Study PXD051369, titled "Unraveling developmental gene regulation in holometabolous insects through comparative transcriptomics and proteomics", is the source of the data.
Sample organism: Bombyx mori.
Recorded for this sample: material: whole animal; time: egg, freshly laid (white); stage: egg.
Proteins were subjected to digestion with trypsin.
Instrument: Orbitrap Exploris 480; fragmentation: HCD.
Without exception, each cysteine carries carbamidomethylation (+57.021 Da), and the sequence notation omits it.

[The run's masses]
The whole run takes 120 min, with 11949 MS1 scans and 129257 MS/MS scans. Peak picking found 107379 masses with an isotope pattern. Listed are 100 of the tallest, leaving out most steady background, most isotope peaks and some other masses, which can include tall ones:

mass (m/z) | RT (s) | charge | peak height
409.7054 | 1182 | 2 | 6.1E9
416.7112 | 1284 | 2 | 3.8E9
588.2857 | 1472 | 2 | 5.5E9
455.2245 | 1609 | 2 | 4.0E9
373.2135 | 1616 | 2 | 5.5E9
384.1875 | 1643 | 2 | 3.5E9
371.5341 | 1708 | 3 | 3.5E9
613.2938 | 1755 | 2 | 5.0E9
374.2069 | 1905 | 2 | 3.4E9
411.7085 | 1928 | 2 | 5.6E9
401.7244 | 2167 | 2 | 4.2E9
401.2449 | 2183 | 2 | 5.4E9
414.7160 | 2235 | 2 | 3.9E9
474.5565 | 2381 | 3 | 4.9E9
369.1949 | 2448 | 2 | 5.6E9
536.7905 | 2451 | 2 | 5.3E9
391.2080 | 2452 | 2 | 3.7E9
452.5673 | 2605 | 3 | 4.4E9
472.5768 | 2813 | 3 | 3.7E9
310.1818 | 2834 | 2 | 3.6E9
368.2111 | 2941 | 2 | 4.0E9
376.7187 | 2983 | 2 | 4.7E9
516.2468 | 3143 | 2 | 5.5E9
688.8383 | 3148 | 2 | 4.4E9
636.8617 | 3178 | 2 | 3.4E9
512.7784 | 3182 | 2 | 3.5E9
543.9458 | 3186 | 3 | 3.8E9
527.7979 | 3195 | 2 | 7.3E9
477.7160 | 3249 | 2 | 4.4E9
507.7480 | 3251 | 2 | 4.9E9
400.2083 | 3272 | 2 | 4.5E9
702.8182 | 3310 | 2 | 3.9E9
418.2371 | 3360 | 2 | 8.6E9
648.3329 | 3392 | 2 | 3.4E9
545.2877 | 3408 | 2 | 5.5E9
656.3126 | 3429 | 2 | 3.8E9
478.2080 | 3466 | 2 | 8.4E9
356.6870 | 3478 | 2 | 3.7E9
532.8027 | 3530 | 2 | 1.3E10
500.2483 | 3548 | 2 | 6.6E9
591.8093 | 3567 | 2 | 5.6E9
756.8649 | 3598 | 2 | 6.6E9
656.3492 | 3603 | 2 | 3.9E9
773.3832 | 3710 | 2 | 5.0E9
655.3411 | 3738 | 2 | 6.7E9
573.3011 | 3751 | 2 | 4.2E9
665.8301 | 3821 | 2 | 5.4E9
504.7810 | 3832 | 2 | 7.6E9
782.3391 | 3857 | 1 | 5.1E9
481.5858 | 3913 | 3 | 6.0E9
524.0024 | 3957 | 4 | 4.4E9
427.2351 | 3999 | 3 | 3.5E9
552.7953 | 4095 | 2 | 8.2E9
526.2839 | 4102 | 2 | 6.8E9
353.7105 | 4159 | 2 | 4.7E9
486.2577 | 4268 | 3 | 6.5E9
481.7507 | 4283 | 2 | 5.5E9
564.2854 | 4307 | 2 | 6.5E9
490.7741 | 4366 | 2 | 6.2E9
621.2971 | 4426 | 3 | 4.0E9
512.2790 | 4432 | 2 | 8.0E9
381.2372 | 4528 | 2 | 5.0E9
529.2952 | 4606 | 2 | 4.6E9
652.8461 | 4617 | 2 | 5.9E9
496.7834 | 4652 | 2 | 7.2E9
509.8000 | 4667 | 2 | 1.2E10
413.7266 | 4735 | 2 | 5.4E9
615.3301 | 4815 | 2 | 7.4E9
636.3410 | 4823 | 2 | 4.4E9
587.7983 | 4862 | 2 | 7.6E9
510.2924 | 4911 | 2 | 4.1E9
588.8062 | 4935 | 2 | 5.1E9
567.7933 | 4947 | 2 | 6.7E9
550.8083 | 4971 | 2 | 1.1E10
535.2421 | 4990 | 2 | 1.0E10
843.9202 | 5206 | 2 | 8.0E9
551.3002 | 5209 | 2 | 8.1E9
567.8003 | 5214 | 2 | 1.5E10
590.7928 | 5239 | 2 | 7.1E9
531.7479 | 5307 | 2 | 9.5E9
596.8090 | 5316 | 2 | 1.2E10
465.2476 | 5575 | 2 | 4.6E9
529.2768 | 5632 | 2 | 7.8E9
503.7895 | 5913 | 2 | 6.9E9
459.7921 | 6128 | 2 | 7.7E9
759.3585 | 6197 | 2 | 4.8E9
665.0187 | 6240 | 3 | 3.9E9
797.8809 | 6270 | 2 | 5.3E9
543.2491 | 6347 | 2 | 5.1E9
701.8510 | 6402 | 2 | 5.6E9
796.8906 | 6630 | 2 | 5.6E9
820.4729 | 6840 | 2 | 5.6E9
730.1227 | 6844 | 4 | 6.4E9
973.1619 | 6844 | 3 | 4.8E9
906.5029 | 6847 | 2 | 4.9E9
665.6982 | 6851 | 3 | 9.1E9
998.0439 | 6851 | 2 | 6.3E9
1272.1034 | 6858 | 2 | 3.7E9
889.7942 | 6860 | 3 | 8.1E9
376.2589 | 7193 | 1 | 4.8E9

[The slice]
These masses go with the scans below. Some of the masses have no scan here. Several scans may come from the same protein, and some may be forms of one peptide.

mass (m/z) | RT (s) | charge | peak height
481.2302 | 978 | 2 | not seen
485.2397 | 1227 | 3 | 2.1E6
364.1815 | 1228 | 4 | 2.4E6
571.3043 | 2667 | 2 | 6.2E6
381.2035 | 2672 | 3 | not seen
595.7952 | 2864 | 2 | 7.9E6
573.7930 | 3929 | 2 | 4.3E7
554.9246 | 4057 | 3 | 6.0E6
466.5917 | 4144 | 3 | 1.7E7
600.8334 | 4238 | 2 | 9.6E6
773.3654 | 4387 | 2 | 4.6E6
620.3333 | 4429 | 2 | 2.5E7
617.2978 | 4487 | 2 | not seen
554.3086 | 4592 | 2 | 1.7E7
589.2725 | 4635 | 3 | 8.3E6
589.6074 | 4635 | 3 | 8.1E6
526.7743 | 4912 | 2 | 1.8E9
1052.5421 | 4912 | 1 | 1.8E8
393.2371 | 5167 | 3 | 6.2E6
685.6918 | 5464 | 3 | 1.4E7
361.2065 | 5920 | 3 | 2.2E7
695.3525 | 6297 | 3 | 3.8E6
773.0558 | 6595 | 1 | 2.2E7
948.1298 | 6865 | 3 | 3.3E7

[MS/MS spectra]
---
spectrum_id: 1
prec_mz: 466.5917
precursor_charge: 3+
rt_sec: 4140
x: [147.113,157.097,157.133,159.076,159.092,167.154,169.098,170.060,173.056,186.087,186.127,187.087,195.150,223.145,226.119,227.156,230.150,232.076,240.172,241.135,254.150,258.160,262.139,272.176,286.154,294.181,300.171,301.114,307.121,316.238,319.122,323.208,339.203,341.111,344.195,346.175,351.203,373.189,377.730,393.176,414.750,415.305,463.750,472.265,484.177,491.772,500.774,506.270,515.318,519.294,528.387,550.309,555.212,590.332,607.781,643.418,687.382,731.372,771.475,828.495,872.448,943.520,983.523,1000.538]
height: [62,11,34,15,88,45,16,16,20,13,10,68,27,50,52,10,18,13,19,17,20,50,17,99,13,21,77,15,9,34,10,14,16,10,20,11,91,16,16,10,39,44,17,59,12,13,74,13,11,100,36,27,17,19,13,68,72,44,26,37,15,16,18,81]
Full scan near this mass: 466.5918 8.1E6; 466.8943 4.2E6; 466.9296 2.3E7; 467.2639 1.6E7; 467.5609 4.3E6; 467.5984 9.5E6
Best hit: not identified

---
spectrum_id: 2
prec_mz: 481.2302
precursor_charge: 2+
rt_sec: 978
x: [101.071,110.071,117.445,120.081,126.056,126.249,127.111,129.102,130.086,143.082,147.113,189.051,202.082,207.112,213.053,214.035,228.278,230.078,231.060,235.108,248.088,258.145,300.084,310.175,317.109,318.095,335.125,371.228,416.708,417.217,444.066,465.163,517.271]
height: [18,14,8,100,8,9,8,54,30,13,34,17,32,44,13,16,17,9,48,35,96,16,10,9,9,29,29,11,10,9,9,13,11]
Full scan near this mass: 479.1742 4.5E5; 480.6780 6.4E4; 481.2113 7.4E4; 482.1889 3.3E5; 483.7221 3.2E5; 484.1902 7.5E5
Best hit: not identified

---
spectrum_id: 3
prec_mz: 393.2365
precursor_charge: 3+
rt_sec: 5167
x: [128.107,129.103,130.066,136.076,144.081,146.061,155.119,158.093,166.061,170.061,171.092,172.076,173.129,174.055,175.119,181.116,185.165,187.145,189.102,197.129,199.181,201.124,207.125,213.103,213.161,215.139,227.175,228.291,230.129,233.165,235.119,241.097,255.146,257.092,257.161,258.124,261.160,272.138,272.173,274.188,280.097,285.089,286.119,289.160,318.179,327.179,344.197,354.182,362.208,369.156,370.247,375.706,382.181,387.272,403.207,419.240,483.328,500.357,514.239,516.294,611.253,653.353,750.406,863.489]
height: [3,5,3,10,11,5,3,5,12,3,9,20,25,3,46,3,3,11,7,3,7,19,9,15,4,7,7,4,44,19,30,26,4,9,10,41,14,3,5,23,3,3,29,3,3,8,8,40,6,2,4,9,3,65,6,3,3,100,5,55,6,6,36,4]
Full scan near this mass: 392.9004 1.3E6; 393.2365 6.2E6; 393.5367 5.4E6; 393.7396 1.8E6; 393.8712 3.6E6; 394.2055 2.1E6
Best hit: LSLLPHPFPR via the M+1 peak
Estimated probability: 99%
Next best: none found
Matched peaks:
516.294 y4
175.119 y1
750.406 y6
173.129 a2
201.124 b2
375.706 y6^2
327.179 y5^2
653.353 y5
158.093 y1-NH3
272.173 y2
255.146 y2-NH3
863.489 y7
419.240 y3

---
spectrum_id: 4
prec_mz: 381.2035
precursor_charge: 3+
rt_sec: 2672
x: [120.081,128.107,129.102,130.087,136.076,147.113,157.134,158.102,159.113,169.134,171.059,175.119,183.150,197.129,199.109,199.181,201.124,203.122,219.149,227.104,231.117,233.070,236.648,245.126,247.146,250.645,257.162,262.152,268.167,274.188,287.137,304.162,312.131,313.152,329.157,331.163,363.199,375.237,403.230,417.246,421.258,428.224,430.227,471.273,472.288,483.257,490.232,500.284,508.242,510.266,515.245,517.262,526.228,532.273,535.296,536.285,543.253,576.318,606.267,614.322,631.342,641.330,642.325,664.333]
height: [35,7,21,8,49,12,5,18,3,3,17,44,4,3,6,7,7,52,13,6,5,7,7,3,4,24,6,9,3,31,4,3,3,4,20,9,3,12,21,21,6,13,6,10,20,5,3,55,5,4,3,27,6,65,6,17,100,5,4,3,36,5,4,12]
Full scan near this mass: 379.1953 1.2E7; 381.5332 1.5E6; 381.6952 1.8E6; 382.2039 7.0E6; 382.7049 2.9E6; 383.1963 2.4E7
Best hit: RGDVDVPEVR
Estimated probability: 99%
Next best: none found
Matched peaks:
543.253 b5
500.284 y4
175.119 y1
274.188 y2
250.645 y4^2
403.230 y3
329.157 b3
428.224 b4
257.162 y2-NH3
526.228 b5-NH3
483.257 y4-NH3
313.152 b6-NH3^2
642.325 b6
614.322 a6
312.131 b3-NH3

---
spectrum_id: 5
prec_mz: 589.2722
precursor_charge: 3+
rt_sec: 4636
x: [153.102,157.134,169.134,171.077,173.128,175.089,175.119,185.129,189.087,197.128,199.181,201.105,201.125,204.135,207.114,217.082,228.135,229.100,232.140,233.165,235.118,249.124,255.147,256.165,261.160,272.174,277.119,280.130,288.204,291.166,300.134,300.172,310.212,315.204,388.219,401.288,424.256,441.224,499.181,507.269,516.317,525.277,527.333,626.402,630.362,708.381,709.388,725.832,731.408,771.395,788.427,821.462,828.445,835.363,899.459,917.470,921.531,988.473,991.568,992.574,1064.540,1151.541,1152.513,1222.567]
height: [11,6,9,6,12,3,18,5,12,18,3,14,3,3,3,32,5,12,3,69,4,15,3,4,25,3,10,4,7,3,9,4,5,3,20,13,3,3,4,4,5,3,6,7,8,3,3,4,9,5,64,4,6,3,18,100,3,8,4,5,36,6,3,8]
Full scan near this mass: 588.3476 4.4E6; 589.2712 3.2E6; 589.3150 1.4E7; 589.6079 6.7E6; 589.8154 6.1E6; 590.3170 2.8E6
Best hit: TDVPMAYCGFVHPSGK
Estimated probability: 99%
Next best: none found
Matched peaks:
217.082 b2
388.219 y4
189.087 a2
1222.567 y11
988.473 y9
828.445 y8
1151.541 y10
725.832 y13^2
507.269 y5-H2O
204.135 y2
525.277 y5
291.166 y3

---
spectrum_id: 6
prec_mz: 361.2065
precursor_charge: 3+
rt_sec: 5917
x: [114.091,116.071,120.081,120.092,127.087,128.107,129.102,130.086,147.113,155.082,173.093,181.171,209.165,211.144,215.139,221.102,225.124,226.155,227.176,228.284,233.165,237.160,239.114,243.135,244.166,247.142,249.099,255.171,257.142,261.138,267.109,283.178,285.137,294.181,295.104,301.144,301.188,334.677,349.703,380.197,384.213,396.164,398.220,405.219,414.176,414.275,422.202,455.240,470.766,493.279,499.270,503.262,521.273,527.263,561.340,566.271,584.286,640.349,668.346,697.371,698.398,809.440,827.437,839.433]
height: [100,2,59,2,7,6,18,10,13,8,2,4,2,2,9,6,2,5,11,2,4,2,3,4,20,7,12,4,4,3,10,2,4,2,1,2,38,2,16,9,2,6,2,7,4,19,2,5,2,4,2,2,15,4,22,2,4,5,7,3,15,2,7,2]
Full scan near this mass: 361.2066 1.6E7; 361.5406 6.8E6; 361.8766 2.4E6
Best hit: no reliable match

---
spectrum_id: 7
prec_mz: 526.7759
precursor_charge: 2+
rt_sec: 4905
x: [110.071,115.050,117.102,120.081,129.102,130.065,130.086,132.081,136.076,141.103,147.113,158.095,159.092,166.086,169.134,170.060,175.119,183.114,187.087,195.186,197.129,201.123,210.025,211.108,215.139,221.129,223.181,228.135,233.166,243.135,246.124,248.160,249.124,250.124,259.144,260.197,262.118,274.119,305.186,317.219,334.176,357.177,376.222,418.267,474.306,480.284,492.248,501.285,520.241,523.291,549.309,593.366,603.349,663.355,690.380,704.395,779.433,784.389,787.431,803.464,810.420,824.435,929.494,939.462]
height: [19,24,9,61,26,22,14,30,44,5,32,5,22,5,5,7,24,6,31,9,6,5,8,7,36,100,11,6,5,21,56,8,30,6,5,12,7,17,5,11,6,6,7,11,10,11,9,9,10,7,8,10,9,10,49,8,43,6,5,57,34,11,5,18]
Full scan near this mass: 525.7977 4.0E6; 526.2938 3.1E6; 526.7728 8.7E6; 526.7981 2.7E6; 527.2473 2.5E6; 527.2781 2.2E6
Best hit: IEFNMTGIK
Estimated probability: 99%
Next best: none found
Matched peaks:
120.081 imm(F)
215.139 a2
810.420 y7
147.113 y1
129.102 y1-H2O
243.135 b2
939.462 y8
130.086 y1-NH3
260.197 y2
418.267 y4
317.219 y3
663.355 y6
549.309 y5
201.123 y4-NH3^2

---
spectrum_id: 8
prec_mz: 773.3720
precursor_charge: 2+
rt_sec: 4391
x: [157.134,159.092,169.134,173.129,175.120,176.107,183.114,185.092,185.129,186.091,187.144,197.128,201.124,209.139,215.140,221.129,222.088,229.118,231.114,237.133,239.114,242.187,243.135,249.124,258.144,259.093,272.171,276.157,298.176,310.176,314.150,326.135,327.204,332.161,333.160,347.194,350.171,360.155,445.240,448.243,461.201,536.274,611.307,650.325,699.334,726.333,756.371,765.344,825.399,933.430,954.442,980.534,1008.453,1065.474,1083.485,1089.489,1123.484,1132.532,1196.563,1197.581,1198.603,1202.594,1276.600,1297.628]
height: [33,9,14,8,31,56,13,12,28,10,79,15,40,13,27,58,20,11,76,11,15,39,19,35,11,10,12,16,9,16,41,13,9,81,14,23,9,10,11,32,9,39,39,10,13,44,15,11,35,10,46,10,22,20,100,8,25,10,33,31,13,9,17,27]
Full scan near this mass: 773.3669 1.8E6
Best hit: FTTIEEVDYTAEK
Estimated probability: 99%
Next best: none found
Matched peaks:
1083.485 y9
332.161 b3-H2O
187.144 internal-TI-CO
231.114 b2-H2O
221.129 a2
954.442 y8
726.333 y6
201.124 internal-EV-CO
611.307 y5
249.124 b2
825.399 y7
1196.563 y10
448.243 y4
1297.628 y11
215.140 internal-TI
347.194 y3
1065.474 y9-H2O
243.135 internal-IE
276.157 y2
197.128 internal-TI-H2O
258.144 y2-H2O
229.118 internal-EV
445.240 b4-H2O
259.093 internal-EE
350.171 b3

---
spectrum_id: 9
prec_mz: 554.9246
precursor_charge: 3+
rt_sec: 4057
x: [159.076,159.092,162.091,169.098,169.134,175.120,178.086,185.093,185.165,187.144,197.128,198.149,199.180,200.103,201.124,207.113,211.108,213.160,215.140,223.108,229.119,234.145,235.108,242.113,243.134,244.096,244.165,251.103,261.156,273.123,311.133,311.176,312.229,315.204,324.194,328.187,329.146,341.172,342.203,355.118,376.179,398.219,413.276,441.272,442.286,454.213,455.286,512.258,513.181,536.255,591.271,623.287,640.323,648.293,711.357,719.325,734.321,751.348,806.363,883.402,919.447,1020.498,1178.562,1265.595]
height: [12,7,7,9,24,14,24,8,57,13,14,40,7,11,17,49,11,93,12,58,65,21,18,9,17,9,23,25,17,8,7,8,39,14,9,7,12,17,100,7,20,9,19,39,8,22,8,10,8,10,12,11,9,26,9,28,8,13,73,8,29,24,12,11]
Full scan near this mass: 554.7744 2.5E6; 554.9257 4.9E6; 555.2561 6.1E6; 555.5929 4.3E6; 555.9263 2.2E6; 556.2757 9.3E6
Best hit: YSFSGTTLSAGHCFK
Estimated probability: 99%
Next best: none found
Matched peaks:
806.363 y7
223.108 a2
919.447 y8
719.325 y6
648.293 y5
251.103 b2
1020.498 y9
454.213 y3
591.271 y4
1178.562 y11
1265.595 y12
355.118 internal-GHC

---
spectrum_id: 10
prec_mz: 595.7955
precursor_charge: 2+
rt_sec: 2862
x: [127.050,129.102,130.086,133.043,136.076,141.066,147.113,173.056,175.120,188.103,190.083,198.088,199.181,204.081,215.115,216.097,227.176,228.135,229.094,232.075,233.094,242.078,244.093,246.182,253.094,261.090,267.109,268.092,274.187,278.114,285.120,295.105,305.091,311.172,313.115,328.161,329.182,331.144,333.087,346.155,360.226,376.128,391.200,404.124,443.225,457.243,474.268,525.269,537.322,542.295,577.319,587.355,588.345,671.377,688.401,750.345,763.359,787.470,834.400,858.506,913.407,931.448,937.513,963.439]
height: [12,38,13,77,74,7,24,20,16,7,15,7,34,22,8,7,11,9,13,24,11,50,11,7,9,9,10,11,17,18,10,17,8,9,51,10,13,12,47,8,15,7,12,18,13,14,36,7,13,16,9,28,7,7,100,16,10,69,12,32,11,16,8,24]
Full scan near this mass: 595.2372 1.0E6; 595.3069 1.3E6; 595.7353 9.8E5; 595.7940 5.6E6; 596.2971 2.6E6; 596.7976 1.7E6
Best hit: GDCAVTINNVK
Estimated probability: 99%
Next best: none found
Matched peaks:
688.401 y6
133.043 imm(C(cam))
787.470 y7
333.087 b3
129.102 y1-H2O
474.268 y4
858.506 y8
587.355 y5
147.113 y1
173.056 b2
404.124 b4
360.226 y3
457.243 y4-NH3
130.086 y1-NH3
329.182 internal-TIN
443.225 internal-TINN
331.144 internal-CAV
328.161 internal-NNV
311.172 internal-TIN-H2O
305.091 a3
671.377 y6-NH3
246.182 y2
376.128 a4

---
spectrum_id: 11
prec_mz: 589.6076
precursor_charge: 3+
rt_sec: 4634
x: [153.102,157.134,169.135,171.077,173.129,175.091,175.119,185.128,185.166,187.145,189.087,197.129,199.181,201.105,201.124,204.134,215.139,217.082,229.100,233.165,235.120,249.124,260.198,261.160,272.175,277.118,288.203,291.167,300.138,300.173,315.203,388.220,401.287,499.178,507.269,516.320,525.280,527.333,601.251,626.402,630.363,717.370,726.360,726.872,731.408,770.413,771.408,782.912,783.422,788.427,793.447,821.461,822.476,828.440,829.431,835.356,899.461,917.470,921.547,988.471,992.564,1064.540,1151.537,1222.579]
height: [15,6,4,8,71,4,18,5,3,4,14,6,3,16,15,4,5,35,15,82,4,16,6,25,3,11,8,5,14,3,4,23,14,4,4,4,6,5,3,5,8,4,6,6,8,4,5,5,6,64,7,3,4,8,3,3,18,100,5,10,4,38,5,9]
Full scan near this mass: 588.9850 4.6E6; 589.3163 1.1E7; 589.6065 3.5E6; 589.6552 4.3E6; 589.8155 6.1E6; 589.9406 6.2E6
Best hit: TDVPMAYCGFVHPSGK via the M+1 peak
Estimated probability: 99%
Next best: none found
Matched peaks:
217.082 b2
388.220 y4
189.087 a2
988.471 y9
1222.579 y11
828.440 y8
525.280 y5
1151.537 y10
771.408 y7
291.167 y3
204.134 y2
507.269 y5-H2O

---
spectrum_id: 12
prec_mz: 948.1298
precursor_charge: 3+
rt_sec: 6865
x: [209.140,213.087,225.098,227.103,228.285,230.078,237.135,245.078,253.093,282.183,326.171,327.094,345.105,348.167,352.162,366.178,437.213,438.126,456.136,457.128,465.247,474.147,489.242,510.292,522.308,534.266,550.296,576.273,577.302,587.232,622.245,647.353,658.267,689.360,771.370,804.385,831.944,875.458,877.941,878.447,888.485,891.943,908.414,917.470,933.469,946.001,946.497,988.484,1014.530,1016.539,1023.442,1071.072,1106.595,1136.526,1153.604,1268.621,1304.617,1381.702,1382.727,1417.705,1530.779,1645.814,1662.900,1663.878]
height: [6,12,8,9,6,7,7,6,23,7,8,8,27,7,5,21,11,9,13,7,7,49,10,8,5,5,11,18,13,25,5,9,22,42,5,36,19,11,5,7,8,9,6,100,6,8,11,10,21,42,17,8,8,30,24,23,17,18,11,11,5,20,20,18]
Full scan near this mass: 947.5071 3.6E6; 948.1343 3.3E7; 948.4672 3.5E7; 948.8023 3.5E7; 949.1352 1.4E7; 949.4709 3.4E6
Best hit: no confident match

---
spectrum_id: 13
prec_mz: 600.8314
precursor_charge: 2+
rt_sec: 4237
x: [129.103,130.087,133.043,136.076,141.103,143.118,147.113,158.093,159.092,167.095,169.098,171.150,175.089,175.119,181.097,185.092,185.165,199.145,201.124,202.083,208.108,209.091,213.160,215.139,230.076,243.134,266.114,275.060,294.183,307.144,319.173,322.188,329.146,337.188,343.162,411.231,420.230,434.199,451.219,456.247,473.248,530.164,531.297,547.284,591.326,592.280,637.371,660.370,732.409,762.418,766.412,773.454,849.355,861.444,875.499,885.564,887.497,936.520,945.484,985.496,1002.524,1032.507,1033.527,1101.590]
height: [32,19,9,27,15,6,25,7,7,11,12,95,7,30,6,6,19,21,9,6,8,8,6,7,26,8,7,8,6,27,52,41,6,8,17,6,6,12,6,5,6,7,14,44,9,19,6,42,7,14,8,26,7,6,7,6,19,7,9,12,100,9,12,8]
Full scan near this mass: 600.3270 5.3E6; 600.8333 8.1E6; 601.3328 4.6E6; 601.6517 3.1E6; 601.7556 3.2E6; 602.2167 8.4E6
Best hit: QPIEAIGAICK via the M+1 peak
Estimated probability: 85%
Next best: none found
Matched peaks:
129.103 y1-H2O
307.144 y2
147.113 y1
130.087 y1-NH3
762.418 b8-H2O
133.043 imm(C(cam))
591.326 parent-H2O^2
208.108 b2-H2O
209.091 b2-NH3
732.409 y7
875.499 b9-H2O
451.219 b4-NH3
861.444 y8
420.230 y3

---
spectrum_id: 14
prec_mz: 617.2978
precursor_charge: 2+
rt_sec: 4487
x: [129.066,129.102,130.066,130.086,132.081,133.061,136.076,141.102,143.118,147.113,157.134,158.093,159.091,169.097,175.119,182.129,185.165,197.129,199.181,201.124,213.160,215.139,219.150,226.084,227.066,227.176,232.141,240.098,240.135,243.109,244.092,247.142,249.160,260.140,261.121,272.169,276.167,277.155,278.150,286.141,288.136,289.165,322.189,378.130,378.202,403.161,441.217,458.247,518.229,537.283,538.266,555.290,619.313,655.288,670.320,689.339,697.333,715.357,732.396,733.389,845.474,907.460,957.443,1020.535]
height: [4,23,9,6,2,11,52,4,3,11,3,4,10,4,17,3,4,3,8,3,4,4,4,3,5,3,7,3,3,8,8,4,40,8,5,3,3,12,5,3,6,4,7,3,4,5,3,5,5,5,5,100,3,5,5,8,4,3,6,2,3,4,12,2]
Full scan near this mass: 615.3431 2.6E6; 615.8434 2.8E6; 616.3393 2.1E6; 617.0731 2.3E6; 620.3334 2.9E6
Best hit: YITWDPPGER
Estimated probability: 65%
Next best: none found
Matched peaks:
555.290 y5
136.076 imm(Y)
249.160 a2
175.119 y1
957.443 y8
277.155 b2
159.091 imm(W)
260.140 internal-TW-CO
288.136 internal-TW
278.150 y5^2
538.266 y5-NH3
537.283 y5-H2O
403.161 internal-TWD
670.320 y6
378.202 b3
215.139 internal-IT
158.093 y1-NH3
197.129 internal-IT-H2O

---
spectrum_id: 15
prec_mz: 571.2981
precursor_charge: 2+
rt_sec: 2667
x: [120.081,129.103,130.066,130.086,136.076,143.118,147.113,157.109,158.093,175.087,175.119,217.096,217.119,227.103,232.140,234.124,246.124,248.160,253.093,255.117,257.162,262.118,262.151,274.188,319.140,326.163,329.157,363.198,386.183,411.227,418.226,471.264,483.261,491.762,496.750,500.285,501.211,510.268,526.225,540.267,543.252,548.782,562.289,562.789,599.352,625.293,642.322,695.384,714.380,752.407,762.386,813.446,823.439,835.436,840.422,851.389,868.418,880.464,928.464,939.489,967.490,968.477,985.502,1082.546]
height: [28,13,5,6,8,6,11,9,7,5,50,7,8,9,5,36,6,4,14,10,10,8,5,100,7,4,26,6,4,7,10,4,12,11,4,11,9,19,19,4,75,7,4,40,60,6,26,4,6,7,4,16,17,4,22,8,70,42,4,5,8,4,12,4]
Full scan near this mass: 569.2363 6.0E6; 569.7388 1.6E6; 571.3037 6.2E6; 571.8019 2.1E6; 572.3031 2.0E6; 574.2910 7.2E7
Same neutral mass as scan 4, at another charge and at about the same time. The peaks in common include scan 4's b3, b5, b6, y1, y2 and y4.
Best hit: RGDVDVPEVR
Estimated probability: 90%
Next best: none found
Matched peaks:
274.188 y2
543.252 b5
868.418 b8
599.352 y5
175.119 y1
562.789 parent-NH3^2
329.157 b3
642.322 b6
840.422 a8
526.225 b5-NH3
813.446 y7
985.502 y9
483.261 y4-NH3
500.285 y4
257.162 y2-NH3
157.109 y1-H2O
227.103 internal-PE
851.389 b8-NH3
967.490 b9
158.093 y1-NH3
411.227 internal-VDVP
714.380 y6
625.293 b6-NH3
939.489 a9
968.477 y9-NH3

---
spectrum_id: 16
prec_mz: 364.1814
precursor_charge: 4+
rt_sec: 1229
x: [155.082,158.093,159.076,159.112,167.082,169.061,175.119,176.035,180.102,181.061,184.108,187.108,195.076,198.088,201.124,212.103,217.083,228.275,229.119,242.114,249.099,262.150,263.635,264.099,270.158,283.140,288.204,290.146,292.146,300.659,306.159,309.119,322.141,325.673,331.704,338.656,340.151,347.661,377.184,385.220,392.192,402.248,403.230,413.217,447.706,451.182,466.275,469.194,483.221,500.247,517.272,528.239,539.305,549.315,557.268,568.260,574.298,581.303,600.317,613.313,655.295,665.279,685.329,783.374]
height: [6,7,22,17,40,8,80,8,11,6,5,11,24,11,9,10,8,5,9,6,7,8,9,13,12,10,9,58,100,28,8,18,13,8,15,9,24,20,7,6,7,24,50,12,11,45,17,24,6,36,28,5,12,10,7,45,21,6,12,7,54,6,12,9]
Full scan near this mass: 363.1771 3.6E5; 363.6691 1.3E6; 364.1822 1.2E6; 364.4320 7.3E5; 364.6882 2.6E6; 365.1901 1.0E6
Best hit: IKDEGQDEHNIR
Estimated probability: 90%
Next best: none found
Matched peaks:
175.119 y1
402.248 y3
270.158 y4^2
539.305 y4
447.706 y7-NH3^2
288.204 y2
783.374 y6
325.673 y5-H2O^2
392.192 y6^2
158.093 y1-NH3
385.220 y3-NH3

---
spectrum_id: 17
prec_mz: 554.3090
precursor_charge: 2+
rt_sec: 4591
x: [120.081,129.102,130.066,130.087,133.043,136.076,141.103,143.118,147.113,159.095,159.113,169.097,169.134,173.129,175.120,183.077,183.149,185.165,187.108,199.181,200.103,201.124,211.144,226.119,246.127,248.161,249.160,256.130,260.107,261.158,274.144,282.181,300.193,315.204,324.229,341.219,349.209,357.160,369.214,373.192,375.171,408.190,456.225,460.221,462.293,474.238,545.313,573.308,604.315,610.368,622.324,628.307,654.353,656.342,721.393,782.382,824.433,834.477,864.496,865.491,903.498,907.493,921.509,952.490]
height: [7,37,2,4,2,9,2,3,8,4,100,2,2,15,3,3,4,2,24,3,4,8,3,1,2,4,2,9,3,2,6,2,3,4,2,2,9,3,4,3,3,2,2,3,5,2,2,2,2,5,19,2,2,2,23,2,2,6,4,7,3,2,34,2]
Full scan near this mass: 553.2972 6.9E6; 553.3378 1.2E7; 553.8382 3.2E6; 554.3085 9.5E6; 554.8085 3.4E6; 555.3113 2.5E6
Best hit: SVSLVCLTTK
Estimated probability: 99%
Next best: none found
Matched peaks:
159.113 a2
129.102 y1-H2O
921.509 y8
187.108 b2
721.393 y6
622.324 y5
173.129 internal-SL-CO
349.209 y3
256.130 b3-H2O
147.113 y1
201.124 internal-SL
834.477 y7
462.293 y4
248.161 y2
369.214 b4-H2O
130.087 y1-NH3
260.107 internal-VC
460.221 internal-SLVC
375.171 internal-CLT
373.192 internal-LVC
300.193 internal-VSL
357.160 internal-CLT-H2O
903.498 y8-H2O
282.181 internal-VSL-H2O
604.315 y5-H2O
133.043 imm(C(cam))
474.238 internal-VCLT
169.097 b2-H2O

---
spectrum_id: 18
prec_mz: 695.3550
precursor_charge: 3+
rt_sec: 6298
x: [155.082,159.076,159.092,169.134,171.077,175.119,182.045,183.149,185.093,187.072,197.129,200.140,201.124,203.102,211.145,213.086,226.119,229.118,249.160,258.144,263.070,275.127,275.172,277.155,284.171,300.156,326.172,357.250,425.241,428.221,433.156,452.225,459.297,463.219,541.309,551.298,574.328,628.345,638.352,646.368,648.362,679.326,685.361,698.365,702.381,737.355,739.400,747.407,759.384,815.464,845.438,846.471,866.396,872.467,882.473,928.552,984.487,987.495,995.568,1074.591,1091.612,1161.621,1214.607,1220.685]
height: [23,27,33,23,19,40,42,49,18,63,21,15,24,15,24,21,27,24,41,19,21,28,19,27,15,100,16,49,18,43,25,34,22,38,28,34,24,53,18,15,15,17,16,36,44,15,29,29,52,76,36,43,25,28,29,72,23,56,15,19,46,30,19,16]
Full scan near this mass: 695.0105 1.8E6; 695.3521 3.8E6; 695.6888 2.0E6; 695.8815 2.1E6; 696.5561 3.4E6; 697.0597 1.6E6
Best hit: VPLDVNTMNIDLMSISGHK
Estimated probability: 99%
Next best: none found
Matched peaks:
987.495 y9
628.345 y6
759.384 y7
739.400 b7
872.467 y8
541.309 y5
169.134 a2
984.487 b9
197.129 b2
258.144 internal-ISG
638.352 b6
425.241 b4
326.172 internal-PLD
284.171 y2
Looks chimeric with: DALYLIQDAIQK (2+, m/z 695.88): b2 187.072, y2 275.172, b3 300.156, y4 459.297, b4 463.219, y6 702.381, y7 815.464, y8 928.552, y9 1091.612

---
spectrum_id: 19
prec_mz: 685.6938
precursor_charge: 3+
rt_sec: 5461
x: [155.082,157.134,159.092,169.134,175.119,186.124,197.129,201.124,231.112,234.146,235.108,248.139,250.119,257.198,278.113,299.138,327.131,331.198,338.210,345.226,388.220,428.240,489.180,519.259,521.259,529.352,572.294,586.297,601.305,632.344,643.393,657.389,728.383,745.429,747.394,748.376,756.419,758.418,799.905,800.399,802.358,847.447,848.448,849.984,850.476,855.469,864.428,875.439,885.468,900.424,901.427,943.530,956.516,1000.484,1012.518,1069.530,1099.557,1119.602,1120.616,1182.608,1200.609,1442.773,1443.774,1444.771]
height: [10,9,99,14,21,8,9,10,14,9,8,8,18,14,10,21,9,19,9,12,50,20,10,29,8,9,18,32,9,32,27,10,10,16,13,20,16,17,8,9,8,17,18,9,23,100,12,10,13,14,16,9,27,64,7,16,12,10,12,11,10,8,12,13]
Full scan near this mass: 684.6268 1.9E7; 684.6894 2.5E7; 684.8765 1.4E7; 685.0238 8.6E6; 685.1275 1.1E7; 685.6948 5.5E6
Best hit: GRPFNIAEDVTPDNAILGR
Estimated probability: 99%
Next best: none found
Matched peaks:
855.469 y8
1000.484 b9
643.393 y6
956.516 y9
175.119 y1
428.240 y8^2
572.294 b5
758.418 y7
756.419 b7
885.468 b8
864.428 y16-NH3^2
345.226 y3
1099.557 b10
1182.608 b11-H2O
1200.609 b11
529.352 y5
327.131 internal-PDN

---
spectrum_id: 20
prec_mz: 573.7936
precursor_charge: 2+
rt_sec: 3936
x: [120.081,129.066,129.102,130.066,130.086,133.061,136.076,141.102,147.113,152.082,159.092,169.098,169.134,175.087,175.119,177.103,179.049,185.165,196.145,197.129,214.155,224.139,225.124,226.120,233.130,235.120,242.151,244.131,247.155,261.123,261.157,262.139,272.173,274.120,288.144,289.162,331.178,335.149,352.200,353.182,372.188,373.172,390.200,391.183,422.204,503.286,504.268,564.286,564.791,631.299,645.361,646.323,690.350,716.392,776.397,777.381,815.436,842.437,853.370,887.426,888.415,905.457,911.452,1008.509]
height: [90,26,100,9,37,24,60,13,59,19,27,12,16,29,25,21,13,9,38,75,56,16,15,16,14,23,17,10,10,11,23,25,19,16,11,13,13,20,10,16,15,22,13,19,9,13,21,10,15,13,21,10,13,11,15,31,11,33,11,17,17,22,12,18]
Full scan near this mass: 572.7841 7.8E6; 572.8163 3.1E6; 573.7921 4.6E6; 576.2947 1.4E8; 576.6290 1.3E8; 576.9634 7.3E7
Best hit: unassigned

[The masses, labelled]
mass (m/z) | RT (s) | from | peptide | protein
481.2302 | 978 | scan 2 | unknown | -
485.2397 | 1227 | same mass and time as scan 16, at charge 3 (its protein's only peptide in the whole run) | IKDEGQDEHNIR | Tubulin-specific chaperone A (A0A8R2G8W0) (rests on one peptide)
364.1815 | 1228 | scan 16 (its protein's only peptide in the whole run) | IKDEGQDEHNIR | Tubulin-specific chaperone A (A0A8R2G8W0) (rests on one peptide)
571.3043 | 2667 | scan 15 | RGDVDVPEVR | Immunoglobulin domain-containing protein (A0A8R2C6M8)
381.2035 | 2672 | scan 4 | RGDVDVPEVR | Immunoglobulin domain-containing protein (A0A8R2C6M8)
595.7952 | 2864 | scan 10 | GDCAVTINNVK | Immunoglobulin domain-containing protein (A0A8R2C6M8)
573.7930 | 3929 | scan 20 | unknown | -
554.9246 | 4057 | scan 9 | YSFSGTTLSAGHCFK | Immunoglobulin domain-containing protein (A0A8R2C6M8)
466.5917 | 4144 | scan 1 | unknown | -
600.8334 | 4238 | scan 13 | QPIEAIGAICK via the M+1 peak | cysteine desulfurase (A0A8R2R6B3)
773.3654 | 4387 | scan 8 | FTTIEEVDYTAEK | cysteine desulfurase (A0A8R2R6B3)
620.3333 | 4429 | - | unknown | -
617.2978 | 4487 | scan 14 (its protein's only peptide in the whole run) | YITWDPPGER (uncertain) | BRCT domain-containing protein (A0A8R2G9N7), if the peptide is right (rests on one peptide)
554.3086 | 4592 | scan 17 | SVSLVCLTTK | Immunoglobulin domain-containing protein (A0A8R2C6M8)
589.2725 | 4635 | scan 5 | TDVPMAYCGFVHPSGK | Immunoglobulin domain-containing protein (A0A8R2C6M8)
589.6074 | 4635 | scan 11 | TDVPMAYCGFVHPSGK via the M+1 peak | Immunoglobulin domain-containing protein (A0A8R2C6M8)
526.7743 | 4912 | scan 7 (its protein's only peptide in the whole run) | IEFNMTGIK | Mitochondrial ribosomal protein L1 (A0A8R2LVQ7) (rests on one peptide)
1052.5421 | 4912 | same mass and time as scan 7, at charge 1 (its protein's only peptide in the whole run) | IEFNMTGIK | Mitochondrial ribosomal protein L1 (A0A8R2LVQ7) (rests on one peptide)
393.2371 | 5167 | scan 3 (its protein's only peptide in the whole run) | LSLLPHPFPR via the M+1 peak | Mitochondrial ribosomal protein L1 (A0A8R2LVQ7) (rests on one peptide)
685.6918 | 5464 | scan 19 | GRPFNIAEDVTPDNAILGR | Immunoglobulin domain-containing protein (A0A8R2C6M8)
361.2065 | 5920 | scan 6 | unknown | -
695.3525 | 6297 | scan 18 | VPLDVNTMNIDLMSISGHK | cysteine desulfurase (A0A8R2R6B3)
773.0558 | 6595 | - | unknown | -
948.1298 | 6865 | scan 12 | unknown | -

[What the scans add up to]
- Scans 3 and 7: 2 peptides of Mitochondrial ribosomal protein L1 (A0A8R2LVQ7). These scans cover residues 128-136 and 147-156 of its 347 residues.
- Scans 4, 5, 9, 10, 11, 15, 17 and 19: 6 peptides of Immunoglobulin domain-containing protein (A0A8R2C6M8). These scans cover residues 53-68, 70-84, 135-144, 159-177, 189-199 and 286-295 of its 308 residues.
- Scans 8, 13 and 18: 3 peptides of cysteine desulfurase (A0A8R2R6B3). These scans cover residues 210-220, 237-255 and 410-422 of its 454 residues.